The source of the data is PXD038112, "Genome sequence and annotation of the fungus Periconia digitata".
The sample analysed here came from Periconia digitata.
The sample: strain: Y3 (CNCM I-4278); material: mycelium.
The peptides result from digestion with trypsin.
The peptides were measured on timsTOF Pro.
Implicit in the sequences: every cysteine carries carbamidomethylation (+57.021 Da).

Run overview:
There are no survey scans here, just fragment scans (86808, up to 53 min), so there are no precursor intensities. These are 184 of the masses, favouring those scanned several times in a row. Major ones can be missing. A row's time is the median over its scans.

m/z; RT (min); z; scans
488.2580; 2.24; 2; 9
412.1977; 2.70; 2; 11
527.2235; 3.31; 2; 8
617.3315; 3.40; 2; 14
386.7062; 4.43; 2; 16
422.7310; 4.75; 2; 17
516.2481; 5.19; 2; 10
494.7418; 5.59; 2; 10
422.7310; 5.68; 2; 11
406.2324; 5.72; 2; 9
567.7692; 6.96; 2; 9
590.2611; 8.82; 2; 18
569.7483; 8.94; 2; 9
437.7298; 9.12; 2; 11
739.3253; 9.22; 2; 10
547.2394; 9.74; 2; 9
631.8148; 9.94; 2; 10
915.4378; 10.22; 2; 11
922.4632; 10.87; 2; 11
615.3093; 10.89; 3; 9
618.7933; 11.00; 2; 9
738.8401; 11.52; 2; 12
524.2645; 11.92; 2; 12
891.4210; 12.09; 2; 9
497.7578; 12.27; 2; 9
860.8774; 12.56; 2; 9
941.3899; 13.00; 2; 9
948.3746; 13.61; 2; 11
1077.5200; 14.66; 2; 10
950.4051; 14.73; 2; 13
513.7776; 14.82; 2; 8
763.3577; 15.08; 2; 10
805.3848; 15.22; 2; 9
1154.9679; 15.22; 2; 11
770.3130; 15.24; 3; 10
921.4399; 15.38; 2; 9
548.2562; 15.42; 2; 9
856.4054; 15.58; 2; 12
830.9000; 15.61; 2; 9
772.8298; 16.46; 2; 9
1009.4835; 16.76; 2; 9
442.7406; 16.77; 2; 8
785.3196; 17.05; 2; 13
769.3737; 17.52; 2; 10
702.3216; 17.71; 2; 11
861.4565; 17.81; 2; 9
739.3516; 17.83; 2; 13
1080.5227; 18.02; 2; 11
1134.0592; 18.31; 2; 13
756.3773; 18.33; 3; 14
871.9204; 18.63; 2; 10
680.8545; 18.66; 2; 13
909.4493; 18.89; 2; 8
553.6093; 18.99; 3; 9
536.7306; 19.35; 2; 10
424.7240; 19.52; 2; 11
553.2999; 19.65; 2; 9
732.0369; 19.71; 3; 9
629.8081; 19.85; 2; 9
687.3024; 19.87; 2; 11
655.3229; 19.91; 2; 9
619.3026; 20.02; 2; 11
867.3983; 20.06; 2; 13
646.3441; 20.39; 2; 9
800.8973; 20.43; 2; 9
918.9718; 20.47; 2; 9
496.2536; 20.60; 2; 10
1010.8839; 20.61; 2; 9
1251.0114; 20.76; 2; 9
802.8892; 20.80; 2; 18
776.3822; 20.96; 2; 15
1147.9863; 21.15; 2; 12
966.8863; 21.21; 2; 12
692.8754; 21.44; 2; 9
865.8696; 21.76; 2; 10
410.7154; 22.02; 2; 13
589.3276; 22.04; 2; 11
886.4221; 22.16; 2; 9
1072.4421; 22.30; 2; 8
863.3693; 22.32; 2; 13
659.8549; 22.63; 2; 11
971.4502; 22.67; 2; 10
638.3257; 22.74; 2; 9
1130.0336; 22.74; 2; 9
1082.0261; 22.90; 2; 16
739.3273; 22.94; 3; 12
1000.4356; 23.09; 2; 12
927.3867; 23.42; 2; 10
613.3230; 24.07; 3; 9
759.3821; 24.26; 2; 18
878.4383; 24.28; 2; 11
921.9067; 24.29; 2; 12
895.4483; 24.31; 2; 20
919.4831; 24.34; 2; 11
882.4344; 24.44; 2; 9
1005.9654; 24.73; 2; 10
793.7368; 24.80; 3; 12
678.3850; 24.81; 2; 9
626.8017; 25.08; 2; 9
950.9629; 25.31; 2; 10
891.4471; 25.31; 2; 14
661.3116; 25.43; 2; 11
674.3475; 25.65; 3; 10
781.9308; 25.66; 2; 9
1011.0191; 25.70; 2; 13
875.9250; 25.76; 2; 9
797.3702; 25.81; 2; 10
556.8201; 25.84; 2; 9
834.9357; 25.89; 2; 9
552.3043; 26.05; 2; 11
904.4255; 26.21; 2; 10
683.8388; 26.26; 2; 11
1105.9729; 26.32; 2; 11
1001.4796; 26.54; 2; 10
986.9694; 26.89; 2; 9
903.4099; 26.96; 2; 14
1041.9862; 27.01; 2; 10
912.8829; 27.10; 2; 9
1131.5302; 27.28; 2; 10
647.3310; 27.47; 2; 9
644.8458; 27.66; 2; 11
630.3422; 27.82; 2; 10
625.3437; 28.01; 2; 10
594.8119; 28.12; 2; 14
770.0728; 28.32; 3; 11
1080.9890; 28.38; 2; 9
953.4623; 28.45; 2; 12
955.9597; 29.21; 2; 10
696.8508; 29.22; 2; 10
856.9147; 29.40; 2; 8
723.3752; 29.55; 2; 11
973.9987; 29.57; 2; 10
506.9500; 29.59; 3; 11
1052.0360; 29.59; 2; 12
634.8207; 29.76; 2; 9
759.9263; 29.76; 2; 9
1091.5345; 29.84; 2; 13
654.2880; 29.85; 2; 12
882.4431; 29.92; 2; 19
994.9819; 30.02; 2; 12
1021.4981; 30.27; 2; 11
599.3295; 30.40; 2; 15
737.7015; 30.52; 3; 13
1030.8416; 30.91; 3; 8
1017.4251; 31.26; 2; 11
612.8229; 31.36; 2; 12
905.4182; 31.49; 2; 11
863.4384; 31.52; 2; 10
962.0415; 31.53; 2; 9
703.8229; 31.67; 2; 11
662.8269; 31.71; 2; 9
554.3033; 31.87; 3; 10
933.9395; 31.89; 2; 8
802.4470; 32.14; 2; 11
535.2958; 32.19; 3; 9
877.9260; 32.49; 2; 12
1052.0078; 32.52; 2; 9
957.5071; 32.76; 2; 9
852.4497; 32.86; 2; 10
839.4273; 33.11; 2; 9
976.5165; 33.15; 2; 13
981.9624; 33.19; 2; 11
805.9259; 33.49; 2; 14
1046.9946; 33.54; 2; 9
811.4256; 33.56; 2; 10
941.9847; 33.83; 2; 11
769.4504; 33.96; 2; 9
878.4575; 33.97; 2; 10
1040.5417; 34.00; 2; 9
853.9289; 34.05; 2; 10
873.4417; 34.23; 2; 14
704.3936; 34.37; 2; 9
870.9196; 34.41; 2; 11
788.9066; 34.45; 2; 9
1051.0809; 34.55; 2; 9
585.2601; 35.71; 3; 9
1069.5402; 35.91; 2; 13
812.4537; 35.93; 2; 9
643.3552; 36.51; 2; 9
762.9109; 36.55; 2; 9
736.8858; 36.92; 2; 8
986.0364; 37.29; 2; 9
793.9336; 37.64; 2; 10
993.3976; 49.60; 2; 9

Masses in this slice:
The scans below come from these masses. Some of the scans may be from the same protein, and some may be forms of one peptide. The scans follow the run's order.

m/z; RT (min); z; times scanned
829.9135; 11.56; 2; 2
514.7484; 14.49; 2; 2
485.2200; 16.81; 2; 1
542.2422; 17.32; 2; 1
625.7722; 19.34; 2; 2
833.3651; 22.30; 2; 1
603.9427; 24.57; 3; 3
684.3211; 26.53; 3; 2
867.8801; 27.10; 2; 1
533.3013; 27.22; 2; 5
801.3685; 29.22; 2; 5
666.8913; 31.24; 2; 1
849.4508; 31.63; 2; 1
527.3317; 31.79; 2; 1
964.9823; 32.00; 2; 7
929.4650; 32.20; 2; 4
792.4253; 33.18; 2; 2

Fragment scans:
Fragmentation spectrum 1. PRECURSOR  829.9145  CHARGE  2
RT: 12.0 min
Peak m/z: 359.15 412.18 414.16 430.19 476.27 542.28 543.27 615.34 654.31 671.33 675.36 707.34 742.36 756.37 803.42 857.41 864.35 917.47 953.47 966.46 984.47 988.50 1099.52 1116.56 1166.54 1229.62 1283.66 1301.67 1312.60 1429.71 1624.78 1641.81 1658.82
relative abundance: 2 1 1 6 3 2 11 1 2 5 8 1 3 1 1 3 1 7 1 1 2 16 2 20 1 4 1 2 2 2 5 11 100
Plausible peptides:
1. TQEALQANQQAETVK [0.99]
Fragment ions: {"y4": 476.27, "y6": 675.36, "y7": 803.42, "y8": 917.47, "y9": 988.50, "y10": 1116.56, "y11": 1229.62, "y11++": 615.34, "y13": 1429.71, "b3": 359.15, "b4": 430.19, "b5": 543.27, "b6": 671.33, "b7": 742.36, "b9": 984.47, "b12": 1312.60, "y10-NH3": 1099.52, "y12-NH3": 1283.66, "b4-H2O": 412.18, "b6-NH3": 654.31, "b9-H2O": 966.46, "b11-NH3": 1166.54, "precursor": 1658.82}

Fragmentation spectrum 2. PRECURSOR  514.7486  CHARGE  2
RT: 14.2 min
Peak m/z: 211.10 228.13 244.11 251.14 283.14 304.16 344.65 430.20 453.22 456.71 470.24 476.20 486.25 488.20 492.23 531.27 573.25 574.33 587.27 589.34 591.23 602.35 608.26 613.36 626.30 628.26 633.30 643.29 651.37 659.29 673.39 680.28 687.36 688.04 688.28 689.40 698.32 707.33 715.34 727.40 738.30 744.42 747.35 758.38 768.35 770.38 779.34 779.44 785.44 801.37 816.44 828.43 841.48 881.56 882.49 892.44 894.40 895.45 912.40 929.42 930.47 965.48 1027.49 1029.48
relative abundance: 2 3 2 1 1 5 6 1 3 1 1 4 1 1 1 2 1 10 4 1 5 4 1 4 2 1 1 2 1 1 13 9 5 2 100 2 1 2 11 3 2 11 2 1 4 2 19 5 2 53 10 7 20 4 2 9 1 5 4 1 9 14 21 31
Plausible peptides:
1. VQLPDGDER [0.99]
Fragment ions: {"y2": 304.16, "y4": 476.20, "y5": 591.23, "y6": 688.28, "y6++": 344.65, "y7": 801.37, "y8": 929.42, "b2": 228.13, "y8-NH3": 912.40, "y8-NH3++": 456.71, "b2-NH3": 211.10, "b7-H2O": 707.33}

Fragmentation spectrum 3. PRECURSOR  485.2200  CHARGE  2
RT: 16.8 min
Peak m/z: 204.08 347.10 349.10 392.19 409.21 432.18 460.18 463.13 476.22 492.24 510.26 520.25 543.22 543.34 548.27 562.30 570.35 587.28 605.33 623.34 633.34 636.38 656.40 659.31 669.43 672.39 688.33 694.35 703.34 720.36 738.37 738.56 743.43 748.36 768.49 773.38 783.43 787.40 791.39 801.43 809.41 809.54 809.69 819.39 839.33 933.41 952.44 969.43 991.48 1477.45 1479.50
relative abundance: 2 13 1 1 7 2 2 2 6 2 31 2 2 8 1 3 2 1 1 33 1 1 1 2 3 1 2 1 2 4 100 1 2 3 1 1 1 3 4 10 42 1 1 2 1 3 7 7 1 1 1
Plausible peptides:
1. CADLTFSR [0.99]
Fragment ions: {"y3": 409.21, "y4": 510.26, "y5": 623.34, "y6": 738.37, "y7": 809.41, "b3": 347.10, "b4": 460.18, "y3-NH3": 392.19, "y4-H2O": 492.24, "y5-H2O": 605.33, "y6-H2O": 720.36, "y7-H2O": 791.39, "b5-H2O": 543.22, "a2": 204.08, "a4": 432.18, "precursor-H2O++": 476.22, "precursor": 969.43}

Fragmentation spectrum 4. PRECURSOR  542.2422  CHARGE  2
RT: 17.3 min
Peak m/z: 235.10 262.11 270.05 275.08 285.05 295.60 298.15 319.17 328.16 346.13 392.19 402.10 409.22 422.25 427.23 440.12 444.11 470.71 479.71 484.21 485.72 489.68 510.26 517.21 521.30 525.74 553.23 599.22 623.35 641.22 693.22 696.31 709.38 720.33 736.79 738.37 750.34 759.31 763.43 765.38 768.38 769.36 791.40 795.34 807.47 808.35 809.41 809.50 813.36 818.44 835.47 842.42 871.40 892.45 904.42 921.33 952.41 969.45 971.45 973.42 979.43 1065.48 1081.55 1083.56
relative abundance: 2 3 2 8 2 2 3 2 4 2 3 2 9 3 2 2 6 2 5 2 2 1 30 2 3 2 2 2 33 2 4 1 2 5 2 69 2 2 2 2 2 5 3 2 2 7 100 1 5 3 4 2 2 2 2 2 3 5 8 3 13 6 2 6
Compared with scan 3, this peptide measures about 114.04 Da heavier. Shared peaks include scan 3's y3, y4, y5, y6 and y7.
Plausible peptides:
1. NCADLTFSR [0.99]
Fragment ions: {"y3": 409.22, "y4": 510.26, "y5": 623.35, "y6": 738.37, "y7": 809.41, "b2": 275.08, "y3-NH3": 392.19, "y7-H2O": 791.40, "y8-NH3": 952.41, "b4-NH3": 444.11, "int(FS)": 235.10}

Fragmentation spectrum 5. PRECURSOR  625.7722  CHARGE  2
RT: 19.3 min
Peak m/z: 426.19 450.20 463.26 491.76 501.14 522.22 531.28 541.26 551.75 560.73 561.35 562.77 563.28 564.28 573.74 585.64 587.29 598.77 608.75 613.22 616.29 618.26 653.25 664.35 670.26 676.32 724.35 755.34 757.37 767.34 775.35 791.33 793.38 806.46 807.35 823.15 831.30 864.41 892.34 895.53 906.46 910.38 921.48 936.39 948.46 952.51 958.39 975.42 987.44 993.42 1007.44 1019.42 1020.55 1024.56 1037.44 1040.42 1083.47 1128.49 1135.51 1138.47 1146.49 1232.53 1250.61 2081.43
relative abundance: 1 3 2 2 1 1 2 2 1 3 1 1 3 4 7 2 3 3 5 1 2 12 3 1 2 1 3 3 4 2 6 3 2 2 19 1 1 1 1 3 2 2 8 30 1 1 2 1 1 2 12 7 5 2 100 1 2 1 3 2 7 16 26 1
Plausible peptides:
1. NVTEDELDGMK [0.99]
Fragment ions: {"y4": 450.20, "y5": 563.28, "y7": 807.35, "y8": 936.39, "y9": 1037.44, "y9-H2O": 1019.42, "b4-H2O": 426.19, "b6-H2O": 670.26}

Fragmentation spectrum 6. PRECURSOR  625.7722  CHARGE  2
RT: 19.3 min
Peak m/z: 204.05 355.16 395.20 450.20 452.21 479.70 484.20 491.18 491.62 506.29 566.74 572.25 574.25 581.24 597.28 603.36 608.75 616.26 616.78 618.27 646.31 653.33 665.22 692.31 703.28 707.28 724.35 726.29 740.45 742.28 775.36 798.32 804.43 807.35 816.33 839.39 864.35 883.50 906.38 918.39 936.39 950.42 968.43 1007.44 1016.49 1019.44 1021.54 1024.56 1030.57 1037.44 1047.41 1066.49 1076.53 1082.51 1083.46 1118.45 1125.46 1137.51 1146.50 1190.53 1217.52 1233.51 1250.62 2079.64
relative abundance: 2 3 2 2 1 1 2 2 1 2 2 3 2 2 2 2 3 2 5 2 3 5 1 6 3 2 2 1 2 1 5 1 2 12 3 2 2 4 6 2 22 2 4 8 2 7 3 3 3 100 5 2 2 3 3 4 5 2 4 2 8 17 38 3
The same precursor as scan 5 and at about the same time. Recurring here: scan 5's y4, y7, y8 and y9.
Plausible peptides:
1. NVTEDELDGMK [0.75]
2. none of these [0.25]
Fragment ions: {"y4": 450.20, "y7": 807.35, "y8": 936.39, "y9": 1037.44, "y8-H2O": 918.39, "y9-H2O": 1019.44, "precursor-H2O++": 616.78}

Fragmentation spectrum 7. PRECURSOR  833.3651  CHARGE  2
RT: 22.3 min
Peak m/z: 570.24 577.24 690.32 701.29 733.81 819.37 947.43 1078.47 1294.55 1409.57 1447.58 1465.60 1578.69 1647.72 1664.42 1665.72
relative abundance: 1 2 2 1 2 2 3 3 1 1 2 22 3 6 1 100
Plausible peptides:
1. SIGGGSEMQELDEADK [0.99]
Fragment ions: {"y5": 577.24, "y6": 690.32, "y7": 819.37, "y8": 947.43, "y9": 1078.47, "y11": 1294.55, "y14": 1465.60, "y15": 1578.69, "y14-H2O": 1447.58, "b7-H2O": 570.24, "b8-H2O": 701.29, "precursor": 1665.72}

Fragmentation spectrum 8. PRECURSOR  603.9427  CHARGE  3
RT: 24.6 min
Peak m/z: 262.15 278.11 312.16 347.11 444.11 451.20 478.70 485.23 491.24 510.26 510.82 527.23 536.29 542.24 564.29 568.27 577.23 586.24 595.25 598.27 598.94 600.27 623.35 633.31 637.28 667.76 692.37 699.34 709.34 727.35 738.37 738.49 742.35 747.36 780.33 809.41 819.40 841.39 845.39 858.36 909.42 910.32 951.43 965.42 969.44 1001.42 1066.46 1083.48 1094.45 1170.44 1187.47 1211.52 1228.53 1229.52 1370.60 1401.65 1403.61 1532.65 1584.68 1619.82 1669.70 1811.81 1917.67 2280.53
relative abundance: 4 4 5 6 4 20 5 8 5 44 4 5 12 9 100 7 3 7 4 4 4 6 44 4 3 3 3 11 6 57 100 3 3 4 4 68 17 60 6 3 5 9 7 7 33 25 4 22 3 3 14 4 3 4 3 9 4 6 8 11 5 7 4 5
Against scan 4, this peptide measures about 726.34 Da heavier. Shared peaks include scan 4's y4, y5, y6 and y7. Shifted by that mass: scan 4's b2 to 1001.42 (b10 here).
Plausible peptides:
1. AHGGGALYNCADLTFSR [0.99]
Fragment ions: {"y2": 262.15, "y4": 510.26, "y5": 623.35, "y6": 738.37, "y7": 809.41, "y8": 969.44, "y8++": 485.23, "y9": 1083.48, "y9++": 542.24, "b6": 451.20, "b7": 564.29, "b8": 727.35, "b9": 841.39, "b10": 1001.42, "b12": 1187.47, "y8-H2O": 951.43, "y9-NH3": 1066.46, "y10-H2O": 1228.53, "y10-NH3": 1229.52, "b8-H2O": 709.34, "b12-NH3": 1170.44, "a7": 536.29, "precursor-NH3+++": 598.27}

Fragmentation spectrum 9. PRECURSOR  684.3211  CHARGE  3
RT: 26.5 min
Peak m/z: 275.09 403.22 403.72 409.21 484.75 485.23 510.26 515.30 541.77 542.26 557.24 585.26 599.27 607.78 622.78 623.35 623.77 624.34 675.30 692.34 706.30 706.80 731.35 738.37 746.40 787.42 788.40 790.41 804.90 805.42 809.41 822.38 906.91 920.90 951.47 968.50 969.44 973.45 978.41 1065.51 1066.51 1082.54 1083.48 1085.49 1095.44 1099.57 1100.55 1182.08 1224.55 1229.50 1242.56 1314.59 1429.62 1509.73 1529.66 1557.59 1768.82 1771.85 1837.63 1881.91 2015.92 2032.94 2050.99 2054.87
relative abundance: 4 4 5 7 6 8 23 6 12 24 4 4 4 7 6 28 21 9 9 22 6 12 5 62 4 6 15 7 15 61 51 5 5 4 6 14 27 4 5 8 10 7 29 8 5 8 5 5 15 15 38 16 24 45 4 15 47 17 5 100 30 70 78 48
Compared with scan 8, this peptide measures about 241.14 Da heavier. Shared peaks include scan 8's y4, y5, y6, y7, y8, y8++ and y9. Moved by the same mass: that scan's b6 to 692.34 (b8 here), b7 to 805.42 (b9 here), b8 to 968.50 (b10 here), b9 to 1082.54 (b11 here), b10 to 1242.56 (b12 here).
Plausible peptides:
1. QIAHGGGALYNCADLTFSR [0.90]
Fragment ions: {"y3": 409.21, "y4": 510.26, "y5": 623.35, "y6": 738.37, "y7": 809.41, "y8": 969.44, "y8++": 485.23, "y9": 1083.48, "y10++": 623.77, "b8": 692.34, "b9": 805.42, "b9++": 403.22, "b10": 968.50, "b10++": 484.75, "b11": 1082.54, "b11++": 541.77, "b12": 1242.56, "y10-NH3": 1229.50, "b8-NH3": 675.30, "b9-H2O": 787.42, "b9-NH3": 788.40, "b10-NH3": 951.47, "b11-NH3": 1065.51, "b12-H2O": 1224.55, "b14-NH3++": 706.30}

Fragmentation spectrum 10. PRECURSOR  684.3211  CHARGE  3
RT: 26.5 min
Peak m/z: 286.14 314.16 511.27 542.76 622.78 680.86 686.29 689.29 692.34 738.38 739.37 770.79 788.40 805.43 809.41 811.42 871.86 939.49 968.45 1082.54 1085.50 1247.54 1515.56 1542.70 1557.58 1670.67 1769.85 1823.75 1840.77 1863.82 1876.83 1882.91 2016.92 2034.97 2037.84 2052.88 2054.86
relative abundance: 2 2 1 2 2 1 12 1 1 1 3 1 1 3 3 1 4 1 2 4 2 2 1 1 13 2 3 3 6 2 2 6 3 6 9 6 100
The same precursor as scan 9 and at about the same time. Recurring here: scan 9's b8, b9, b11, y6 and y7.
Plausible peptides:
1. QIAHGGGALYNCADLTFSR [0.90]
Fragment ions: {"y6": 738.38, "y7": 809.41, "b8": 692.34, "b9": 805.43, "b11": 1082.54, "b18": 1876.83, "b9-NH3": 788.40}

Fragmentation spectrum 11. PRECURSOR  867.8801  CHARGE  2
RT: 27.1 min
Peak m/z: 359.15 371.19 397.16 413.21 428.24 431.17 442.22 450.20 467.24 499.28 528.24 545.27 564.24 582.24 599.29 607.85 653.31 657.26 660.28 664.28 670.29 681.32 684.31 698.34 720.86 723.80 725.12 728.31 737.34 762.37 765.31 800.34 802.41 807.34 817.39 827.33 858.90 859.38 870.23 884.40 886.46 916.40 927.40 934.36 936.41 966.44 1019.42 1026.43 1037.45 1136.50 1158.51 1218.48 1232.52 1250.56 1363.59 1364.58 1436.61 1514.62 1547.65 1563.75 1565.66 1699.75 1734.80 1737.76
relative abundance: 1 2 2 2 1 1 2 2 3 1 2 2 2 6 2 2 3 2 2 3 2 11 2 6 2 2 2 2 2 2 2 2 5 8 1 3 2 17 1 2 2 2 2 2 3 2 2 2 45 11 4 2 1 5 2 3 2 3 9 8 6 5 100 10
Against scan 5, this peptide measures about 484.22 Da heavier. Recurring here: that scan's y4, y7, y8 and y9.
Plausible peptides:
1. GLEANNVTEDELDGMK [0.90]
Fragment ions: {"y4": 450.20, "y7": 807.34, "y8": 936.41, "y9": 1037.45, "y10": 1136.50, "y11": 1250.56, "y12": 1364.58, "b4": 371.19, "b7": 698.34, "y5-H2O": 545.27, "y9-H2O": 1019.42, "y11-H2O": 1232.52, "y14-NH3": 1547.65, "b6-NH3": 582.24, "b7-NH3": 681.32, "b10-NH3": 1026.43, "precursor-H2O++": 858.90, "precursor-NH3++": 859.38}

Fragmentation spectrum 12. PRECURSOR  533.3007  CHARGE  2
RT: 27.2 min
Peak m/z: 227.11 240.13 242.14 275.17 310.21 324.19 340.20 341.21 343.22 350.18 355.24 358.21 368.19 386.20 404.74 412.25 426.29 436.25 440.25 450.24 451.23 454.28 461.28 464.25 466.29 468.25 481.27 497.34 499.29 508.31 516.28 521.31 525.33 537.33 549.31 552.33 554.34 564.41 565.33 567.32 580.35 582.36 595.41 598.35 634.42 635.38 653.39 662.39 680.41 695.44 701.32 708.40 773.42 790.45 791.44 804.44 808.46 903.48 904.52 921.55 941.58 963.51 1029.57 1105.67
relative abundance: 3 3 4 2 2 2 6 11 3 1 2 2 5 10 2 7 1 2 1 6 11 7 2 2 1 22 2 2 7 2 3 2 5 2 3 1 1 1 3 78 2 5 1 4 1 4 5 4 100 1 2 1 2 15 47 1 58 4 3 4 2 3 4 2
Plausible peptides:
1. GSLQIVQIAH [0.99]
Fragment ions: {"y2": 227.11, "y3": 340.20, "y4": 468.25, "y5": 567.32, "y6": 680.41, "y7": 808.46, "y7++": 404.74, "y8": 921.55, "y8++": 461.28, "b4": 386.20, "b5": 499.29, "b6": 598.35, "y4-H2O": 450.24, "y4-NH3": 451.23, "y7-NH3": 791.44, "y8-NH3": 904.52, "b3-H2O": 240.13, "b4-H2O": 368.19, "b5-H2O": 481.27, "b6-H2O": 580.35, "b7-H2O": 708.40, "a4": 358.21, "int(VQIA)": 412.25}

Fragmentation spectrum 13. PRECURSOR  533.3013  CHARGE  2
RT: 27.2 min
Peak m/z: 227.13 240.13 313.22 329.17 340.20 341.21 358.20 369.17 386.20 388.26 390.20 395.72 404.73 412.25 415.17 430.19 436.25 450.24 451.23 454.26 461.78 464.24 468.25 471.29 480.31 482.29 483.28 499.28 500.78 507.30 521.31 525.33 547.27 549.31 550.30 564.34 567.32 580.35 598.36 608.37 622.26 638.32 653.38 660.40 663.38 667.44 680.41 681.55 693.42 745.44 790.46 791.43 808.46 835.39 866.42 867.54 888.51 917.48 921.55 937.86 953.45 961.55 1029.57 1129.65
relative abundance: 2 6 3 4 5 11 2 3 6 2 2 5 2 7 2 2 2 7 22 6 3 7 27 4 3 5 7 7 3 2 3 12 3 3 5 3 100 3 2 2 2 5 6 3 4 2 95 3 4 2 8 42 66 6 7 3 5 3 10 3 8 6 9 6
The same precursor as scan 12 and at about the same time. Shared peaks include that scan's b5, b6, y4, y5, y6, y7, y7++ and y8.
Plausible peptides:
1. GSLQIVQIAH [0.99]
Fragment ions: {"y4": 468.25, "y5": 567.32, "y6": 680.41, "y7": 808.46, "y7++": 404.73, "y8": 921.55, "b4": 386.20, "b5": 499.28, "b6": 598.36, "y4-H2O": 450.24, "y5-NH3": 550.30, "y6-NH3": 663.38, "y7-NH3": 791.43, "b3-H2O": 240.13, "b4-NH3": 369.17, "b6-H2O": 580.35, "a4": 358.20, "a5": 471.29, "int(QIV)": 341.21, "int(VQIA)": 412.25}

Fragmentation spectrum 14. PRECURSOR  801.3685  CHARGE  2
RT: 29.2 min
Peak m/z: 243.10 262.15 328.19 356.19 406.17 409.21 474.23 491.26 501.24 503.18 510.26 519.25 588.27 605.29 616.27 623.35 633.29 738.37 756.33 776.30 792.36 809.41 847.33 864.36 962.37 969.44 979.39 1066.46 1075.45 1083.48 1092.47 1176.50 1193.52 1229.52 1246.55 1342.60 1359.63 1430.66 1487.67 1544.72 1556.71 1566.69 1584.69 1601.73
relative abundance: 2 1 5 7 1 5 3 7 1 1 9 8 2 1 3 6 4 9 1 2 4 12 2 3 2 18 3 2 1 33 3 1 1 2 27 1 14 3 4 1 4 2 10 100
Relative to scan 8, the neutral mass is about 208.08 Da lighter. Recurring here: scan 8's y2, y4, y5, y6, y7, y8 and y9. Moved by the same mass: that scan's b8 to 519.25 (b6 here), b9 to 633.29 (b7 here), b12 to 979.39 (b10 here).
Plausible peptides:
1. GGGALYNCADLTFSR [0.99]
Fragment ions: {"y2": 262.15, "y3": 409.21, "y4": 510.26, "y5": 623.35, "y6": 738.37, "y7": 809.41, "y8": 969.44, "y9": 1083.48, "y10": 1246.55, "y11": 1359.63, "y12": 1430.66, "y13": 1487.67, "y14": 1544.72, "b4": 243.10, "b5": 356.19, "b6": 519.25, "b7": 633.29, "b9": 864.36, "b10": 979.39, "b11": 1092.47, "b12": 1193.52, "y9-NH3": 1066.46, "y10-NH3": 1229.52, "y11-NH3": 1342.60, "b6-H2O": 501.24, "b7-NH3": 616.27, "b8-NH3": 776.30, "b9-NH3": 847.33, "b10-NH3": 962.37, "b11-NH3": 1075.45, "b12-NH3": 1176.50, "a5": 328.19, "a6": 491.26, "precursor-H2O++": 792.36, "precursor": 1601.73}

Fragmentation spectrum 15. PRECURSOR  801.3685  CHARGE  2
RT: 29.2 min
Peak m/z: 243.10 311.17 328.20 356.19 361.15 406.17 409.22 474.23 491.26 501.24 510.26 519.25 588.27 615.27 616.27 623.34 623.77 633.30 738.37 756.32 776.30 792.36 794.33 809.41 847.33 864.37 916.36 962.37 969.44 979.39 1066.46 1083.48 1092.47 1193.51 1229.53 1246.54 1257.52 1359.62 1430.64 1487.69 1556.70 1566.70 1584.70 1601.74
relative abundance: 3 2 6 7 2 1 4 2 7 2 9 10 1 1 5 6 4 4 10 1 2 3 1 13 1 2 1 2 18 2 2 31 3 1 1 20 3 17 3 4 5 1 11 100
The same precursor as scan 14 and at about the same time. Shared peaks include scan 14's y6, y7, y8, y9, y10, y11, y12 and y13.
Plausible peptides:
1. GGGALYNCADLTFSR [0.99]
Fragment ions: {"y3": 409.22, "y4": 510.26, "y5": 623.34, "y6": 738.37, "y7": 809.41, "y8": 969.44, "y9": 1083.48, "y10": 1246.54, "y10++": 623.77, "y11": 1359.62, "y12": 1430.64, "y13": 1487.69, "b4": 243.10, "b5": 356.19, "b6": 519.25, "b7": 633.30, "b9": 864.37, "b10": 979.39, "b11": 1092.47, "b12": 1193.51, "y9-NH3": 1066.46, "y10-NH3": 1229.53, "y10-NH3++": 615.27, "b6-H2O": 501.24, "b7-NH3": 616.27, "b8-NH3": 776.30, "b9-NH3": 847.33, "b10-NH3": 962.37, "a5": 328.20, "a6": 491.26, "precursor-H2O++": 792.36}

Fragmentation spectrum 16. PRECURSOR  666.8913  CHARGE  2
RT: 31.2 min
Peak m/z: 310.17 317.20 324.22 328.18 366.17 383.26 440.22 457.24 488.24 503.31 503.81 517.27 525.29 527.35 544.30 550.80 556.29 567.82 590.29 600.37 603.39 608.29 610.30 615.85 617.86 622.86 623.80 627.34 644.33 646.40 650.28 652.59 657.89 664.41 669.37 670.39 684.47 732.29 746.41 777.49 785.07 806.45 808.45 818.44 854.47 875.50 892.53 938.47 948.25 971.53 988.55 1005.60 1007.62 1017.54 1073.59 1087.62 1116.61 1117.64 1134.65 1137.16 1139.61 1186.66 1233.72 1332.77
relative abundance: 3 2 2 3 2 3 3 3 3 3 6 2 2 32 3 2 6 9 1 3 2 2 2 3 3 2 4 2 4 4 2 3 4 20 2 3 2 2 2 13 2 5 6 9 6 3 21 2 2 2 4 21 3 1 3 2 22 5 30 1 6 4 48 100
Plausible peptides:
1. VVELDIHPLGLK [0.99]
Fragment ions: {"y5": 527.35, "y6": 664.41, "y7": 777.49, "y8": 892.53, "y9": 1005.60, "y9++": 503.31, "y10": 1134.65, "y10++": 567.82, "y11": 1233.72, "b3": 328.18, "b5": 556.29, "b6": 669.37, "b7": 806.45, "b10": 1073.59, "b11": 1186.66, "y8-NH3": 875.50, "y10-NH3": 1117.64, "b3-H2O": 310.17, "precursor-H2O++": 657.89, "precursor": 1332.77, "int(DIH)": 366.17}

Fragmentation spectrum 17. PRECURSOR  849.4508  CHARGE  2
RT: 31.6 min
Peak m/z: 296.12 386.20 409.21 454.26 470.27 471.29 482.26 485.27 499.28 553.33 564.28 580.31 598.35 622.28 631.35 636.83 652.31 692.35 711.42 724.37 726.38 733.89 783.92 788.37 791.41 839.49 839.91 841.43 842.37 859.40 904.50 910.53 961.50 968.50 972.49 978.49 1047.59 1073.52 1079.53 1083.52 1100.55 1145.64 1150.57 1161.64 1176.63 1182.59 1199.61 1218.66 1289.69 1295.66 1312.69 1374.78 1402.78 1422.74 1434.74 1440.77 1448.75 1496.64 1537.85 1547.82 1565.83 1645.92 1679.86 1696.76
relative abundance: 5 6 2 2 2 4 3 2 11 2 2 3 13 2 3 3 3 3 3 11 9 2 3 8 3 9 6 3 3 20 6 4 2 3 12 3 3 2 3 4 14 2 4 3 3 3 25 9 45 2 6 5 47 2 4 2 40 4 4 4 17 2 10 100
Relative to scan 13, the neutral mass is about 632.30 Da heavier. Recurring here: scan 13's b4, b5 and b6. Moved by the same mass: scan 13's y4 to 1100.55 (y11 here), y5 to 1199.61 (y12 here), y6 to 1312.69 (y13 here), y7 to 1440.77 (y14 here).
Plausible peptides:
1. GSLQIVQIAHGGGALYN [0.99]
Fragment ions: {"y2": 296.12, "y3": 409.21, "y8": 788.37, "y9": 859.40, "y10": 972.49, "y11": 1100.55, "y12": 1199.61, "y13": 1312.69, "y14": 1440.77, "b4": 386.20, "b5": 499.28, "b6": 598.35, "b8": 839.49, "b9": 910.53, "b10": 1047.59, "b12": 1161.64, "b13": 1218.66, "b14": 1289.69, "b15": 1402.78, "b16": 1565.83, "y9-NH3": 842.37, "y11-NH3": 1083.52, "y12-NH3": 1182.59, "y13-NH3": 1295.66, "b5-NH3": 482.26, "b14-NH3++": 636.83, "b16-H2O": 1547.82, "a5": 471.29, "a15": 1374.78, "a16": 1537.85}

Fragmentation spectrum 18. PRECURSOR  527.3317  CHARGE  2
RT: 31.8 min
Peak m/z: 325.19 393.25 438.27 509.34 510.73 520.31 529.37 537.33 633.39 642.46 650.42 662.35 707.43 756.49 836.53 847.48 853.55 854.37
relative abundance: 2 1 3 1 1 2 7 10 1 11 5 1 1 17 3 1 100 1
Plausible peptides:
1. TVPNILVLGK [0.90]
Fragment ions: {"y5": 529.37, "y6": 642.46, "y7": 756.49, "y8": 853.55, "y8-NH3": 836.53, "int(PNI)": 325.19}

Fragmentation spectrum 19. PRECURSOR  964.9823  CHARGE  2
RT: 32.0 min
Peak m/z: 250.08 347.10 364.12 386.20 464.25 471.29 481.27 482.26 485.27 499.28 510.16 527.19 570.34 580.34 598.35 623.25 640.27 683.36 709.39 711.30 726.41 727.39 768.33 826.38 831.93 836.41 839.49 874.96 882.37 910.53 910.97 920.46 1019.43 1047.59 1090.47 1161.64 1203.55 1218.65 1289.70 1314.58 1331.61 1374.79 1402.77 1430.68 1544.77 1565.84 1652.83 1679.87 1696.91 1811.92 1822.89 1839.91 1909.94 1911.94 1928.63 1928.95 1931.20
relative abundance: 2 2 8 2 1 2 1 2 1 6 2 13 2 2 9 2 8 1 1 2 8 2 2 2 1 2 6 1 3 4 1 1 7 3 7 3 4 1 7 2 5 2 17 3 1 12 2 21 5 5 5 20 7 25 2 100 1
Relative to scan 17, the neutral mass is about 231.06 Da heavier. Shared peaks include that scan's b8, b9, b10, b12, b13, b14, b15 and b16. Shifted by that mass: scan 17's y2 to 527.19 (y4 here), y3 to 640.27 (y5 here), y8 to 1019.43 (y10 here), y9 to 1090.47 (y11 here), y10 to 1203.55 (y12 here).
Plausible peptides:
1. GSLQIVQIAHGGGALYNCA [0.99]
Fragment ions: {"y2": 250.08, "y3": 364.12, "y4": 527.19, "y5": 640.27, "y6": 711.30, "y7": 768.33, "y9": 882.37, "y10": 1019.43, "y11": 1090.47, "y12": 1203.55, "y13": 1331.61, "y14": 1430.68, "y16++": 836.41, "b4": 386.20, "b5": 499.28, "b6": 598.35, "b7": 726.41, "b8": 839.49, "b9": 910.53, "b10": 1047.59, "b12": 1161.64, "b13": 1218.65, "b14": 1289.70, "b15": 1402.77, "b16": 1565.84, "b17": 1679.87, "b18": 1839.91, "b18++": 920.46, "y3-NH3": 347.10, "y4-NH3": 510.16, "y5-NH3": 623.25, "y13-NH3": 1314.58, "b5-H2O": 481.27, "b5-NH3": 482.26, "b6-H2O": 580.34, "b7-NH3": 709.39, "b17-NH3++": 831.93, "b18-NH3": 1822.89, "a5": 471.29, "a18": 1811.92, "precursor": 1928.95}

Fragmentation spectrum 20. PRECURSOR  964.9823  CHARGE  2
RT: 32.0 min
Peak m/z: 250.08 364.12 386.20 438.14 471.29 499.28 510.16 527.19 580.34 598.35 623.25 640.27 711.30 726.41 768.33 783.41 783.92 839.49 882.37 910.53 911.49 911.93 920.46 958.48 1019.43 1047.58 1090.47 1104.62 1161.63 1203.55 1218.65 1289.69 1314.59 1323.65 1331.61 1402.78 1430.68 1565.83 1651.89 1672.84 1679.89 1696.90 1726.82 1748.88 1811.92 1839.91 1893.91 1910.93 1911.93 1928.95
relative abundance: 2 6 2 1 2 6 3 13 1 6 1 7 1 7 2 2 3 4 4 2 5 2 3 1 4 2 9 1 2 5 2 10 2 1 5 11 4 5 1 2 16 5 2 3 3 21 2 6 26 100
The same precursor as scan 19 and at about the same time. The peaks in common include scan 19's y6, y7, y9, y10, y11, y12, y13 and y14.
Plausible peptides:
1. GSLQIVQIAHGGGALYNCA [0.99]
Fragment ions: {"y2": 250.08, "y3": 364.12, "y4": 527.19, "y5": 640.27, "y6": 711.30, "y7": 768.33, "y9": 882.37, "y10": 1019.43, "y11": 1090.47, "y12": 1203.55, "y13": 1331.61, "y14": 1430.68, "b4": 386.20, "b5": 499.28, "b6": 598.35, "b7": 726.41, "b8": 839.49, "b9": 910.53, "b10": 1047.58, "b11": 1104.62, "b12": 1161.63, "b13": 1218.65, "b14": 1289.69, "b15": 1402.78, "b16": 1565.83, "b16++": 783.41, "b17": 1679.89, "b18": 1839.91, "b18++": 920.46, "y4-NH3": 510.16, "y5-NH3": 623.25, "y13-NH3": 1314.59, "b6-H2O": 580.34, "b18-NH3++": 911.93, "a5": 471.29, "a17": 1651.89, "a18": 1811.92, "precursor": 1928.95, "int(YNC)": 438.14, "b16++ iso1": 783.92}

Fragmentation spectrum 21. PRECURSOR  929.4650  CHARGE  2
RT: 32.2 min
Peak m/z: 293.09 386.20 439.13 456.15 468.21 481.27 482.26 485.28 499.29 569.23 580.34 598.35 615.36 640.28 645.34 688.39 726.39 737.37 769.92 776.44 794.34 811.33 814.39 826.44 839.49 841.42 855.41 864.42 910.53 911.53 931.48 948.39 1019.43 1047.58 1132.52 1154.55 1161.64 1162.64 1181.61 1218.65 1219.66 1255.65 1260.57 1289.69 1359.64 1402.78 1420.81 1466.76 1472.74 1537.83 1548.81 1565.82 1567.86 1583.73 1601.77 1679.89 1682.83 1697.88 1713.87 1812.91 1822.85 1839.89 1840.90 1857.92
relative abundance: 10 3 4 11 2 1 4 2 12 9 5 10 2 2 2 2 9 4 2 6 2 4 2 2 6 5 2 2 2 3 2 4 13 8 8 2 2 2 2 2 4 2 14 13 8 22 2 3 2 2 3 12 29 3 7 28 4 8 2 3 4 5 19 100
Against scan 19, the neutral mass is about 71.03 Da lighter. Shared peaks include scan 19's b9, b10, b12, b13, b14, b15, b16 and b17. Shifted by that mass: scan 19's y3 to 293.09 (y2 here), y4 to 456.15 (y3 here), y5 to 569.23 (y4 here), y6 to 640.28 (y5 here), y9 to 811.33 (y8 here).
Plausible peptides:
1. GSLQIVQIAHGGGALYNC [0.99]
Fragment ions: {"y2": 293.09, "y3": 456.15, "y4": 569.23, "y5": 640.28, "y8": 811.33, "y9": 948.39, "y10": 1019.43, "y11": 1132.52, "y12": 1260.57, "y13": 1359.64, "y14": 1472.74, "y16": 1713.87, "b5": 499.29, "b6": 598.35, "b8": 839.49, "b9": 910.53, "b10": 1047.58, "b12": 1161.64, "b13": 1218.65, "b14": 1289.69, "b14++": 645.34, "b15": 1402.78, "b16": 1565.82, "b17": 1679.89, "y3-NH3": 439.13, "b5-NH3": 482.26, "b6-H2O": 580.34, "b16-NH3": 1548.81, "a16": 1537.83, "precursor": 1857.92, "b12 iso1": 1162.64}

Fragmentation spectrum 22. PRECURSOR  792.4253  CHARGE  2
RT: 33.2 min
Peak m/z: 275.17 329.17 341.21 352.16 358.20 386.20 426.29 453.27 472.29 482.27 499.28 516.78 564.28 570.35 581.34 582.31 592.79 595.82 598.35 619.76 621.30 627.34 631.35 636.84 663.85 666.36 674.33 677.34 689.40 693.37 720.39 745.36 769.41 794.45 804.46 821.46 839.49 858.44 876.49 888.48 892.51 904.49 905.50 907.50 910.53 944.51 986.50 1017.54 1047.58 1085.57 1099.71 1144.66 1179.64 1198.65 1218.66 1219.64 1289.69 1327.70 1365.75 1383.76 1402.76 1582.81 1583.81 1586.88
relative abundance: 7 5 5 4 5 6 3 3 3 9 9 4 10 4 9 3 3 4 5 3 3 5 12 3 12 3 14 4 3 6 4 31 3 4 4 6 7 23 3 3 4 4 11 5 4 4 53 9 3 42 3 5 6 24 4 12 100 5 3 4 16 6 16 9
Relative to scan 17, this peptide measures about 114.05 Da lighter. Shared peaks include that scan's b5, b6, b8, b9, b10, b13, b14 and b15. Shifted by that mass: scan 17's y8 to 674.33 (y7 here), y9 to 745.36 (y8 here), y10 to 858.44 (y9 here), y11 to 986.50 (y10 here), y12 to 1085.57 (y11 here).
Plausible peptides:
1. GSLQIVQIAHGGGALY [0.99]
Fragment ions: {"y7": 674.33, "y8": 745.36, "y9": 858.44, "y10": 986.50, "y11": 1085.57, "y12": 1198.65, "y13++": 663.85, "y14++": 720.39, "b4": 386.20, "b5": 499.28, "b6": 598.35, "b8": 839.49, "b9": 910.53, "b10": 1047.58, "b13": 1218.66, "b14": 1289.69, "b15": 1402.76, "b6-NH3": 581.34, "b9-H2O": 892.51, "b14-NH3++": 636.84, "b15-NH3++": 693.37, "a6": 570.35}

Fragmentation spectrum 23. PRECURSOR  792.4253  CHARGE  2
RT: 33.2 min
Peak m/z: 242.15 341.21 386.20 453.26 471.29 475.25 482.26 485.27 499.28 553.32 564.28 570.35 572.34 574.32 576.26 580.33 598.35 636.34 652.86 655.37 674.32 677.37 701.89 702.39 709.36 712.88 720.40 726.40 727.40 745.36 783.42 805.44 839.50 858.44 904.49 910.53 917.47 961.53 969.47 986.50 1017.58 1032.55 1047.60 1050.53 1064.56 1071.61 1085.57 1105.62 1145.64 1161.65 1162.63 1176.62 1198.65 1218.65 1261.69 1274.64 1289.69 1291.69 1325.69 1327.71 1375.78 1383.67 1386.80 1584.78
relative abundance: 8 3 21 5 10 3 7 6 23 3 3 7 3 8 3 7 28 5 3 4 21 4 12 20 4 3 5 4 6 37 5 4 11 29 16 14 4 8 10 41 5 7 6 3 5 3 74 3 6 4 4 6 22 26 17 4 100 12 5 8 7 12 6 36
Same precursor as scan 22 and at about the same time. The peaks in common include scan 22's b14, y7, y8, y9, y10, y11, y12 and y14++.
Plausible peptides:
1. GSLQIVQIAHGGGALY [0.99]
Fragment ions: {"y7": 674.32, "y8": 745.36, "y9": 858.44, "y10": 986.50, "y11": 1085.57, "y12": 1198.65, "y14++": 720.40, "b4": 386.20, "b5": 499.28, "b6": 598.35, "b7": 726.40, "b8": 839.50, "b9": 910.53, "b10": 1047.60, "b12": 1161.65, "b13": 1218.65, "b14": 1289.69, "b15++": 701.89, "y10-NH3": 969.47, "b5-NH3": 482.26, "b14-H2O++": 636.34, "a5": 471.29, "a6": 570.35, "a14": 1261.69, "precursor-H2O++": 783.42, "int(LQ)": 242.15, "int(QIV)": 341.21, "b15++ iso1": 702.39}

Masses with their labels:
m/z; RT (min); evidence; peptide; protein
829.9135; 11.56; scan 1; TQEALQANQQAETVK; Glutaredoxin domain-containing protein (A0A9W4U6R7)
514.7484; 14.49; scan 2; VQLPDGDER; Glutaredoxin domain-containing protein (A0A9W4U6R7)
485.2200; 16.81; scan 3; CADLTFSR; Copper acquisition factor BIM1-like domain-containing protein (A0A9W4XNT1)
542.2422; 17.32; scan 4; NCADLTFSR; Copper acquisition factor BIM1-like domain-containing protein (A0A9W4XNT1)
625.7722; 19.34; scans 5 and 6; NVTEDELDGMK; Copper acquisition factor BIM1-like domain-containing protein (A0A9W4XNT1)
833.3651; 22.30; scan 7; SIGGGSEMQELDEADK; Glutaredoxin domain-containing protein (A0A9W4U6R7)
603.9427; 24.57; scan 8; AHGGGALYNCADLTFSR; Copper acquisition factor BIM1-like domain-containing protein (A0A9W4XNT1)
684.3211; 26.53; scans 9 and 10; QIAHGGGALYNCADLTFSR; Copper acquisition factor BIM1-like domain-containing protein (A0A9W4XNT1)
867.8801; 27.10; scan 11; GLEANNVTEDELDGMK; Copper acquisition factor BIM1-like domain-containing protein (A0A9W4XNT1)
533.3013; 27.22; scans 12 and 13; GSLQIVQIAH; Copper acquisition factor BIM1-like domain-containing protein (A0A9W4XNT1)
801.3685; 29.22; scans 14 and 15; GGGALYNCADLTFSR; Copper acquisition factor BIM1-like domain-containing protein (A0A9W4XNT1)
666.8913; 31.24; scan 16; VVELDIHPLGLK; Glutaredoxin domain-containing protein (A0A9W4U6R7)
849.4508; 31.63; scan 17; GSLQIVQIAHGGGALYN; Copper acquisition factor BIM1-like domain-containing protein (A0A9W4XNT1)
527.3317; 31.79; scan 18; TVPNILVLGK; Glutaredoxin domain-containing protein (A0A9W4U6R7)
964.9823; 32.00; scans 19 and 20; GSLQIVQIAHGGGALYNCA; Copper acquisition factor BIM1-like domain-containing protein (A0A9W4XNT1)
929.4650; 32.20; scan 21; GSLQIVQIAHGGGALYNC; Copper acquisition factor BIM1-like domain-containing protein (A0A9W4XNT1)
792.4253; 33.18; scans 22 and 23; GSLQIVQIAHGGGALY; Copper acquisition factor BIM1-like domain-containing protein (A0A9W4XNT1)

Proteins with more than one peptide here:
- Scans 1, 2, 7, 16 and 18: 5 peptides of Glutaredoxin domain-containing protein (PDIGIT_LOCUS1729, A0A9W4U6R7). These scans cover residues 40-54, 107-115, 188-199 and 212-237 of its 632 residues.
- Scans 3, 4, 5, 8, 9, 10, 11, 12, 13, 14, 15, 17, 19, 20, 21, 22 and 23: 12 peptides of Copper acquisition factor BIM1-like domain-containing protein (PDIGIT_LOCUS4944, A0A9W4XNT1). These scans cover residues 121-161 of its 223 residues. Scan 6 may belong here too.